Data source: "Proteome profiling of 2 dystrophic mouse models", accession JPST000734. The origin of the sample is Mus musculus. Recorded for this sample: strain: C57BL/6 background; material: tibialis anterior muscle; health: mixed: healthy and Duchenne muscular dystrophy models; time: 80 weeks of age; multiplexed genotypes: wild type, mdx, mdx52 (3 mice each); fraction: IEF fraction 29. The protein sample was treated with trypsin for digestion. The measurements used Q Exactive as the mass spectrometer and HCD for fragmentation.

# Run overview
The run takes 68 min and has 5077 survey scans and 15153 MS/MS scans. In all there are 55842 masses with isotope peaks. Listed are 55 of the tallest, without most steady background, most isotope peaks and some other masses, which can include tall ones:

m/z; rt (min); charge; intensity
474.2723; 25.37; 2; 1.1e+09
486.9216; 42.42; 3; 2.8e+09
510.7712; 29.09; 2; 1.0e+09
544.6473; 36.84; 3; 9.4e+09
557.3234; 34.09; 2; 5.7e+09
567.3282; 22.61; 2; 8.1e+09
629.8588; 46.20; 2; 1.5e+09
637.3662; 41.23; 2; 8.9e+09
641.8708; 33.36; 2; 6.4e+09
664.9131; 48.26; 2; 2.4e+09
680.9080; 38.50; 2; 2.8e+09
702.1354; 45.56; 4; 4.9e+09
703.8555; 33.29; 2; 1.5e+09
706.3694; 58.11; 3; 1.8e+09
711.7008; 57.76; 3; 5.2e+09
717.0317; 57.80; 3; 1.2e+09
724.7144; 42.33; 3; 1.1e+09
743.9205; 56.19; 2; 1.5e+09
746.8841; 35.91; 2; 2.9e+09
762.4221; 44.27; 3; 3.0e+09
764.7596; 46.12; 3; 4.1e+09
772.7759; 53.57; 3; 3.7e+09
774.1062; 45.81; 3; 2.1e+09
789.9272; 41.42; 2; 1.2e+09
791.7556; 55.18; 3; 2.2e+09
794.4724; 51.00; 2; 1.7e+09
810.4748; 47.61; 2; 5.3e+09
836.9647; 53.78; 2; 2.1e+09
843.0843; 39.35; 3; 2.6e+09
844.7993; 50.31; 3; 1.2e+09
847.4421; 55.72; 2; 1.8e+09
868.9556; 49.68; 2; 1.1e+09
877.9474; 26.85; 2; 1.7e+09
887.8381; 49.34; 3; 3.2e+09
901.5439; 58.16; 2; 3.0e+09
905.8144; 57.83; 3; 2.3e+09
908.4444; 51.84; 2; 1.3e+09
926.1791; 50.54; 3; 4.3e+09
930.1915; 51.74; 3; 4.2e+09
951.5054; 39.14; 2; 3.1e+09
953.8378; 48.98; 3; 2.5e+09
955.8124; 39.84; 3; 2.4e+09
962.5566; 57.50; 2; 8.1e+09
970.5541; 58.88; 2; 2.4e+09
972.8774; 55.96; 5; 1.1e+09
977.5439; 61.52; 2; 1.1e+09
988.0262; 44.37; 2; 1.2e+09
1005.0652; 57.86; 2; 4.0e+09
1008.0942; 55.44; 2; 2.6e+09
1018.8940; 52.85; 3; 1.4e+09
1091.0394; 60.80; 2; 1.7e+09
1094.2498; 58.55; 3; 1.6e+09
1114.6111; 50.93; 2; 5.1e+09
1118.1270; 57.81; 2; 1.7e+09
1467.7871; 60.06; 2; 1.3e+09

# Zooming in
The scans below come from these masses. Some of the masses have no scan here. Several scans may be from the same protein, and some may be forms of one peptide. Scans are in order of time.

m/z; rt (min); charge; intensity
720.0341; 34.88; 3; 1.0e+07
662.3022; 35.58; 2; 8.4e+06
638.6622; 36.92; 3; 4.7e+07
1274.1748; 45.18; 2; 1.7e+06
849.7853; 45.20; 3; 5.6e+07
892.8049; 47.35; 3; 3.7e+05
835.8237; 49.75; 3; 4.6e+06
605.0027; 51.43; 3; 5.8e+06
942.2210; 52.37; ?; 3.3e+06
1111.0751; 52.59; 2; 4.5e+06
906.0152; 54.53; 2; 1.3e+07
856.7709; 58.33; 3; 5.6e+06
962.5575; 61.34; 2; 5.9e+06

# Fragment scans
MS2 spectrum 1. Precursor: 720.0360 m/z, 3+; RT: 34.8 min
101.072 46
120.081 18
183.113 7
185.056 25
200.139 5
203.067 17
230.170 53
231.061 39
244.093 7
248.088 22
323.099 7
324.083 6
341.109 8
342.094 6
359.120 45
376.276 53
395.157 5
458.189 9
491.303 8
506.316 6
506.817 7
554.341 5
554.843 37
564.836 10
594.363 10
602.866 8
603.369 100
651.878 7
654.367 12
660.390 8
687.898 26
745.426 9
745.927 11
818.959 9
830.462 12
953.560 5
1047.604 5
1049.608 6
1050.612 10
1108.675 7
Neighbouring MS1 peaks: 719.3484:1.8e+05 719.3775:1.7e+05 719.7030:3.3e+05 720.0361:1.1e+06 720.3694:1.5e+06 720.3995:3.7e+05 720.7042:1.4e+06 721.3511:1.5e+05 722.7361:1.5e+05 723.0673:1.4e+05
Best match: DDQVFSM(+15.99)NPPK(+229.16)YDK(+229.16)
Probability correct: 99%
Protein: Myosin-4 (Myh4, Q5SX39)
Peak assignments:
| m/z | ion |
|---|---|
| 101.072 | immonium Q |
| 120.081 | immonium F |
| 203.067 | a2+ |
| 230.170 | intact tag |
| 231.061 | b2+ |
| 244.093 | internal DQ |
| 341.109 | b3-H2O+ |
| 342.094 | b3-NH3+ |
| 359.120 | b3+ |
| 376.276 | y1+ |
| 458.189 | b4+ |
| 491.303 | y2+ |
| 506.316 | y4++ |
| 506.817 | y4++ iso1 |
| 554.843 | y5++ |
| 594.363 | y6-H2O++ |
| 603.369 | y6++ |
| 651.878 | y7-NH3++ |
| 654.367 | y3+ |
| 660.390 | y7++ |
| 830.462 | internal PPK(+229.16)YD |
| 1108.675 | y5+ |

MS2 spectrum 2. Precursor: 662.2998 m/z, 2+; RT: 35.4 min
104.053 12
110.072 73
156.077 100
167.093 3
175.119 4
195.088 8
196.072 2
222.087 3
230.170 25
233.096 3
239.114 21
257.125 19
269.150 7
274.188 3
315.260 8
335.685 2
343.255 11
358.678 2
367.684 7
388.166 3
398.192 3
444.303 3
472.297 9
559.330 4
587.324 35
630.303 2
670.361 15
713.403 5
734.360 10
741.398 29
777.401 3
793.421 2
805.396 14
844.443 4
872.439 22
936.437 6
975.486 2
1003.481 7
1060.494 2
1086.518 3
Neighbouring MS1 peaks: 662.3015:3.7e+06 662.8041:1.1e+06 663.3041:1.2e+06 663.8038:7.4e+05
Best match: (+229.16)-IEDM(+15.99)AMMTH
Probability correct: 50%
Also possible: (+229.16)-LEDM(+15.99)AMMTH (50%)
Protein: Myosin-4 (Myh4, Q5SX39) (or a close relative)
Peak assignments under the best match:
| m/z | ion |
|---|---|
| 104.053 | immonium M |
| 110.072 | immonium H |
| 156.077 | y1+ |
| 230.170 | intact tag |
| 233.096 | internal MT |
| 239.114 | y2-H2O+ |
| 257.125 | y2+ |
| 315.260 | a1+ |
| 343.255 | b1+ |
| 388.166 | y3+ |
| 444.303 | a2+ |
| 472.297 | b2+ |
| 559.330 | a3+ |
| 587.324 | b3+ |
| 630.303 | precursor-CH4SO++ |
| 670.361 | b4-CH4SO+ |
| 734.360 | b4+ |
| 741.398 | b5-CH4SO+ |
| 777.401 | a5+ |
| 805.396 | b5+ |
| 872.439 | b6-CH4SO+ |
| 936.437 | b6+ |
| 1003.481 | b7-CH4SO+ |

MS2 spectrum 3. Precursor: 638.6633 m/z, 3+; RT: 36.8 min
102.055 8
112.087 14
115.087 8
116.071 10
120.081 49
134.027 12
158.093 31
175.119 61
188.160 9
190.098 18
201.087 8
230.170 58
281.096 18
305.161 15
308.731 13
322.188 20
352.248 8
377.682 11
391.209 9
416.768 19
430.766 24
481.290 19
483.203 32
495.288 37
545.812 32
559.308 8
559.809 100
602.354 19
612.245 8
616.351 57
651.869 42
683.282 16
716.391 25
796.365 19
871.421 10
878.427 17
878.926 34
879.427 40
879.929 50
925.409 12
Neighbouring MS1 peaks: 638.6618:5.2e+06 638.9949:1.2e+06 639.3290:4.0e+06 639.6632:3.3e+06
Best match: unassigned

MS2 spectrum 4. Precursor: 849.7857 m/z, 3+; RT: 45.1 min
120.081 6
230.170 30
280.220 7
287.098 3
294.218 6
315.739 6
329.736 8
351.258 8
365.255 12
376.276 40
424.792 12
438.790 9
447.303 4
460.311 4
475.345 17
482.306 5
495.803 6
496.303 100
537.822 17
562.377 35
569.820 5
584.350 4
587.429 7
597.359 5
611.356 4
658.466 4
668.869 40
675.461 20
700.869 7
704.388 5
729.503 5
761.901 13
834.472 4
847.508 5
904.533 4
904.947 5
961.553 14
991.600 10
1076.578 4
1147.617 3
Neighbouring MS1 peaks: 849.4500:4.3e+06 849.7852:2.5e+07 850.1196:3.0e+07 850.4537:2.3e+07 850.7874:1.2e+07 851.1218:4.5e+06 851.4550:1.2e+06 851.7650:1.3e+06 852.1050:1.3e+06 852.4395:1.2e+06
Best match: (+229.16)-K(+229.16)AAFDM(+15.99)FDADGGGDISVK(+229.16)
Probability correct: 99%
Protein: Troponin C, skeletal muscle (Tnnc2, P20801)
Peak assignments:
| m/z | ion |
|---|---|
| 120.081 | immonium F |
| 230.170 | intact tag |
| 287.098 | internal DGGG |
| 294.218 | b1++ |
| 329.736 | b2++ |
| 365.255 | b3++ |
| 376.276 | y1+ |
| 438.790 | b4++ |
| 475.345 | y2+ |
| 496.303 | b5++ |
| 562.377 | y3+ |
| 569.820 | b6++ |
| 587.429 | b1+ |
| 658.466 | b2+ |
| 675.461 | y4+ |
| 700.869 | b8++ |
| 729.503 | b3+ |
| 847.508 | y6+ |
| 904.533 | y7+ |
| 961.553 | y8+ |
| 991.600 | b5+ |
| 1076.578 | y9+ |
| 1147.617 | y10+ |

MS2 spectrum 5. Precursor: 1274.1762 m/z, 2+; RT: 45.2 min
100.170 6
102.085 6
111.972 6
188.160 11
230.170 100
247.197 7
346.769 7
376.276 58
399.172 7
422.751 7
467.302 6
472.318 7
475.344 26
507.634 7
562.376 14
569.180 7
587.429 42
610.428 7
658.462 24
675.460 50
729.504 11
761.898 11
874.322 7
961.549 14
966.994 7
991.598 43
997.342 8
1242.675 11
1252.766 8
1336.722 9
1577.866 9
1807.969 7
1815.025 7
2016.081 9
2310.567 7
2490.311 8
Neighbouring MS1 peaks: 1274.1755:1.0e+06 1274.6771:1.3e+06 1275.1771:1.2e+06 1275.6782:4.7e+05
Same neutral mass as scan 4, at another charge and at about the same time. Recurring here: that scan's b2+, b3+, b5+, y1+, y2+, y3+, y4+ and y8+.
Best match: (+229.16)-K(+229.16)AAFDM(+15.99)FDADGGGDISVK(+229.16)
Probability correct: 99%
Protein: Troponin C, skeletal muscle (Tnnc2, P20801)
Peak assignments:
| m/z | ion |
|---|---|
| 230.170 | intact tag |
| 376.276 | y1+ |
| 475.344 | y2+ |
| 562.376 | y3+ |
| 587.429 | b1+ |
| 658.462 | b2+ |
| 675.460 | y4+ |
| 729.504 | b3+ |
| 961.549 | y8+ |
| 991.598 | b5+ |
| 1336.722 | b8-CH4SO+ |

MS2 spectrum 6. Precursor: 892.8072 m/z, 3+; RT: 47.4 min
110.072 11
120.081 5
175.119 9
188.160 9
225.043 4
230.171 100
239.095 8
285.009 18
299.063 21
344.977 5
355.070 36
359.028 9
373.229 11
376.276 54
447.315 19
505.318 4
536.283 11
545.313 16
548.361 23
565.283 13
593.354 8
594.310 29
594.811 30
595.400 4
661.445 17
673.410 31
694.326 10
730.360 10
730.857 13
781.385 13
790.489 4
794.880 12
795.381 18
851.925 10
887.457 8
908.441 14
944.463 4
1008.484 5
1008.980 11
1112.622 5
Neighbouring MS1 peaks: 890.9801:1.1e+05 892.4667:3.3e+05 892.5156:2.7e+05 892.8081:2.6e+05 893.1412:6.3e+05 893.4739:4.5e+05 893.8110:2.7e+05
Best match: (+229.16)-E(+14.02)LTERAEDE(+14.02)EEINAELTAK(+229.16)
Probability correct: 40%
Also possible: (+229.16)-E(+14.02)LTERAEDEE(+14.02)EINAELTAK(+229.16) (40%)
Protein: Myosin-4 (Myh4, Q5SX39), if the peptide is right
Peak assignments under the best match:
| m/z | ion |
|---|---|
| 230.171 | intact tag |
| 373.229 | b1+ |
| 376.276 | y1+ |
| 447.315 | y2+ |
| 548.361 | y3+ |
| 594.310 | b8++ |
| 594.811 | b8++ iso1 |
| 661.445 | y4+ |
| 730.360 | b10++ |
| 730.857 | b10++ iso1 |
| 790.489 | y5+ |
| 794.880 | b11++ |
| 795.381 | b11++ iso1 |
| 908.441 | b13++ |
| 1008.484 | b15++ |
| 1008.980 | b15++ iso1 |

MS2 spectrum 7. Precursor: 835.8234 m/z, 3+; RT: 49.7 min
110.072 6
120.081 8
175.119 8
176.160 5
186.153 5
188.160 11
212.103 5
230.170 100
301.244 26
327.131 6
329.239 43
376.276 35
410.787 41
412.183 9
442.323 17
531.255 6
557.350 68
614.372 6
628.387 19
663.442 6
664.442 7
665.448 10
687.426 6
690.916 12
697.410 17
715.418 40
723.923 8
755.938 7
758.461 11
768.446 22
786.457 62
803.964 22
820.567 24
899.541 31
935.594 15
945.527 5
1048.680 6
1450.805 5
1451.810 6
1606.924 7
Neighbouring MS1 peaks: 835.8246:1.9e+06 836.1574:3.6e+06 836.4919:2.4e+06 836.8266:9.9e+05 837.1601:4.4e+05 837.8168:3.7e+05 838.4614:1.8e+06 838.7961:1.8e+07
Best match: (+229.16)-VLN(+0.98)ASAIPEGQFIDSK(+229.16)K(+229.16)
Probability correct: 99%
Protein: Myosin-4 (Myh4, Q5SX39) (or a close relative)
Peak assignments:
| m/z | ion |
|---|---|
| 120.081 | immonium F |
| 230.170 | intact tag |
| 301.244 | a1+ |
| 329.239 | b1+ |
| 376.276 | y1+ |
| 410.787 | y3++ |
| 412.183 | internal PEGQ |
| 442.323 | b2+ |
| 557.350 | b3+ |
| 628.387 | b4+ |
| 687.426 | a5+ |
| 690.916 | y8++ |
| 697.410 | b5-H2O+ |
| 715.418 | b5+ |
| 758.461 | a6+ |
| 768.446 | b6-H2O+ |
| 786.457 | b6+ |
| 803.964 | y10++ |
| 820.567 | y3+ |
| 899.541 | b7+ |
| 935.594 | y4+ |
| 1048.680 | y5+ |
| 1606.924 | y10+ |

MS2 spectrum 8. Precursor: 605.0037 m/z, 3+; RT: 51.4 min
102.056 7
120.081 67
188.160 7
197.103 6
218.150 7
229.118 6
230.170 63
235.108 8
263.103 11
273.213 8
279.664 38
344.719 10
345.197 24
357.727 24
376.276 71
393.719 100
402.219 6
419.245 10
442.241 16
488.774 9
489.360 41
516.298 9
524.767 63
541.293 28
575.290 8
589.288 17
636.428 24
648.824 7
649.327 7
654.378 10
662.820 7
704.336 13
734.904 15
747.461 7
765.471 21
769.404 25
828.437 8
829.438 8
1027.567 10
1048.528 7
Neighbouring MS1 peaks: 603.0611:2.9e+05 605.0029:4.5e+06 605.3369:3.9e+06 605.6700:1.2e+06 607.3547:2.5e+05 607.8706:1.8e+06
Best match: (+229.16)-DGRIDFDEFLK(+229.16)
Probability correct: 99%
Protein: Troponin C, skeletal muscle (Tnnc2, P20801)
Peak assignments:
| m/z | ion |
|---|---|
| 102.056 | immonium E |
| 120.081 | immonium F |
| 229.118 | internal ID |
| 230.170 | intact tag |
| 235.108 | internal DF-CO |
| 263.103 | internal DF |
| 279.664 | b3++ |
| 345.197 | b1+ |
| 376.276 | y1+ |
| 393.719 | b5++ |
| 402.219 | b2+ |
| 442.241 | internal GRID |
| 489.360 | y2+ |
| 524.767 | b7++ |
| 541.293 | b3-NH3+ |
| 589.288 | b8++ |
| 636.428 | y3+ |
| 654.378 | b4-NH3+ |
| 662.820 | b9++ |
| 734.904 | y10++ |
| 747.461 | y4-H2O+ |
| 765.471 | y4+ |
| 769.404 | b5-NH3+ |
| 1027.567 | y6+ |
| 1048.528 | b7+ |

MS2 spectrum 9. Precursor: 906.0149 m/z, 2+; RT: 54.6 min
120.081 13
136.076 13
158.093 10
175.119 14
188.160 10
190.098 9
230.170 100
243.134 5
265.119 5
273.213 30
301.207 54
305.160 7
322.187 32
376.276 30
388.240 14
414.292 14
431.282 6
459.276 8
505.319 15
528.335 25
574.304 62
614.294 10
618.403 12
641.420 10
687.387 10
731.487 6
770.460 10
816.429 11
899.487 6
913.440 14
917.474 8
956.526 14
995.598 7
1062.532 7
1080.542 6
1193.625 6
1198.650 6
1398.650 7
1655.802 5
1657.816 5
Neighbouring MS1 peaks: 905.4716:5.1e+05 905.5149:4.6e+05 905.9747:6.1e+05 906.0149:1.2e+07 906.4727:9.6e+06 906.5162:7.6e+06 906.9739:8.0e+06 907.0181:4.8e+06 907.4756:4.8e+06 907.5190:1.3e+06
Best match: (+229.16)-ASADIETYLLEK(+229.16)
Probability correct: 99%
Protein: Myosin-4 (Myh4, Q5SX39) (or a close relative)
Peak assignments:
| m/z | ion |
|---|---|
| 136.076 | immonium Y |
| 230.170 | intact tag |
| 243.134 | internal IE |
| 265.119 | internal TY |
| 273.213 | a1+ |
| 301.207 | b1+ |
| 376.276 | y1+ |
| 388.240 | b2+ |
| 431.282 | a3+ |
| 459.276 | b3+ |
| 505.319 | y2+ |
| 574.304 | b4+ |
| 618.403 | y3+ |
| 687.387 | b5+ |
| 731.487 | y4+ |
| 816.429 | b6+ |
| 917.474 | b7+ |
| 995.598 | y6+ |
| 1062.532 | b8-H2O+ |
| 1080.542 | b8+ |
| 1193.625 | b9+ |

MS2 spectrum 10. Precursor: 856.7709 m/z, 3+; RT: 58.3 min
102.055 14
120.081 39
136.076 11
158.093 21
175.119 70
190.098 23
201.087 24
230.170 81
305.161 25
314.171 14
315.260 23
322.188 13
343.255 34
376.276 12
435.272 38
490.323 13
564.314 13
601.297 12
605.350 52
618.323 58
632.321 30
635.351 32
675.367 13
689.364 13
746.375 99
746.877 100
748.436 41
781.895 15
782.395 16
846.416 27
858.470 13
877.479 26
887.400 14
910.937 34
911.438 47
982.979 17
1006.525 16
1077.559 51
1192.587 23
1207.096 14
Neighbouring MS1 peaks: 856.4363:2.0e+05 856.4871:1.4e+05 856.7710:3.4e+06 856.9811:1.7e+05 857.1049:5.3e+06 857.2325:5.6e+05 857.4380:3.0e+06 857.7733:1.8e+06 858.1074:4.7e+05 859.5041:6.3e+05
Best match: (+229.16)-IFDRNAD(-18.01)GYIDAEELAEIFR
Probability correct: 85%
Protein: Troponin C, skeletal muscle (Tnnc2, P20801)
Peak assignments:
| m/z | ion |
|---|---|
| 102.055 | immonium E |
| 120.081 | immonium F |
| 136.076 | immonium Y |
| 158.093 | y1-NH3+ |
| 175.119 | y1+ |
| 201.087 | internal AE |
| 230.170 | intact tag |
| 305.161 | y2-NH3+ |
| 314.171 | internal ELA |
| 315.260 | a1+ |
| 322.188 | y2+ |
| 343.255 | b1+ |
| 435.272 | y3+ |
| 490.323 | b2+ |
| 564.314 | y4+ |
| 605.350 | b3+ |
| 618.323 | y5-NH3+ |
| 632.321 | b9++ |
| 635.351 | y5+ |
| 746.375 | b11++ |
| 746.877 | b11++ iso1 |
| 748.436 | y6+ |
| 781.895 | b12++ |
| 782.395 | b12++ iso1 |
| 846.416 | b13++ |
| 858.470 | b5-NH3+ |
| 877.479 | y7+ |
| 910.937 | b14++ |
| 911.438 | b14++ iso1 |
| 1006.525 | y8+ |
| 1077.559 | y9+ |
| 1192.587 | y10+ |

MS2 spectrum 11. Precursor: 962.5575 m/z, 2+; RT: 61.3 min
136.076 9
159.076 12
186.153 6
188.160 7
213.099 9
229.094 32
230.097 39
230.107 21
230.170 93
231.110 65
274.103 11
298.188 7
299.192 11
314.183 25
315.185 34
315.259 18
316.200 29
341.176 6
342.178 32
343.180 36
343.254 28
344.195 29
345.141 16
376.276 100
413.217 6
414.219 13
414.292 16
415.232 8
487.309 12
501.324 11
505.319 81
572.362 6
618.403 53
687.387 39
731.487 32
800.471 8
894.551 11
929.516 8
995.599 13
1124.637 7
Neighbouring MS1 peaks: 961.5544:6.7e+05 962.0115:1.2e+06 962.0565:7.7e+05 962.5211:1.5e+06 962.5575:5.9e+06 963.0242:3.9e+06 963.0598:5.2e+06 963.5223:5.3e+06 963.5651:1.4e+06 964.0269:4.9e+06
Compared with scan 9, the neutral mass is about 113.09 Da heavier. Shared peaks include scan 9's y1+, y2+, y3+, y4+ and y6+. Moved by the same mass: that scan's b1+ to 414.292 (b2+ here), b2+ to 501.324 (b3+ here), b3+ to 572.362 (b4+ here), b4+ to 687.387 (b5+ here), b5+ to 800.471 (b6+ here).
Best match: (+229.16)-LASADIETYLLEK(+229.16)
Probability correct: 99%
Protein: Myosin-4 (Myh4, Q5SX39) (or a close relative)
Peak assignments:
| m/z | ion |
|---|---|
| 136.076 | immonium Y |
| 159.076 | internal AS |
| 230.170 | intact tag |
| 274.103 | internal SAD |
| 315.259 | a1+ |
| 343.254 | b1+ |
| 345.141 | internal ASAD |
| 376.276 | y1+ |
| 414.292 | b2+ |
| 487.309 | y2-H2O+ |
| 501.324 | b3+ |
| 505.319 | y2+ |
| 572.362 | b4+ |
| 618.403 | y3+ |
| 687.387 | b5+ |
| 731.487 | y4+ |
| 800.471 | b6+ |
| 894.551 | y5+ |
| 929.516 | b7+ |
| 995.599 | y6+ |
| 1124.637 | y7+ |

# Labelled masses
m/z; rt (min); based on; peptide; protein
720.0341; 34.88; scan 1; DDQVFSM(+15.99)NPPK(+229.16)YDK(+229.16); Myh4
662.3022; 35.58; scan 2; (+229.16)-IEDM(+15.99)AMMTH (I or L uncertain); Myh4 (or a close relative)
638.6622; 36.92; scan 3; unlabelled; -
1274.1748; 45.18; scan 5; (+229.16)-K(+229.16)AAFDM(+15.99)FDADGGGDISVK(+229.16); Tnnc2
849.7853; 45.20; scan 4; (+229.16)-K(+229.16)AAFDM(+15.99)FDADGGGDISVK(+229.16); Tnnc2
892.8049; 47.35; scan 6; (+229.16)-E(+14.02)LTERAEDE(+14.02)EEINAELTAK(+229.16) (only a guess); Myh4, if the peptide is right
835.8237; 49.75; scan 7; (+229.16)-VLN(+0.98)ASAIPEGQFIDSK(+229.16)K(+229.16); Myh4 (or a close relative)
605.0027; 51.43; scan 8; (+229.16)-DGRIDFDEFLK(+229.16); Tnnc2
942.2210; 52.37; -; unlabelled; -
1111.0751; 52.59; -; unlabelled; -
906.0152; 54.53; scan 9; (+229.16)-ASADIETYLLEK(+229.16); Myh4 (or a close relative)
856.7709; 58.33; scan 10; (+229.16)-IFDRNAD(-18.01)GYIDAEELAEIFR; Tnnc2
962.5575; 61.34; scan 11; (+229.16)-LASADIETYLLEK(+229.16); Myh4 (or a close relative)

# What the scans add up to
- Scans 1, 2, 7, 9 and 11: 5 peptides of Myosin-4 (Myh4, Q5SX39). These scans cover residues 74-96, 261-273 and 728-744 of its 1939 residues. 4 of the peptides could also come from a close relative. Scan 6 may belong here too.
- Scans 4, 5, 8 and 10: 3 peptides of Troponin C, skeletal muscle (Tnnc2, P20801). These scans cover residues 21-38, 102-121 and 144-154 of its 160 residues.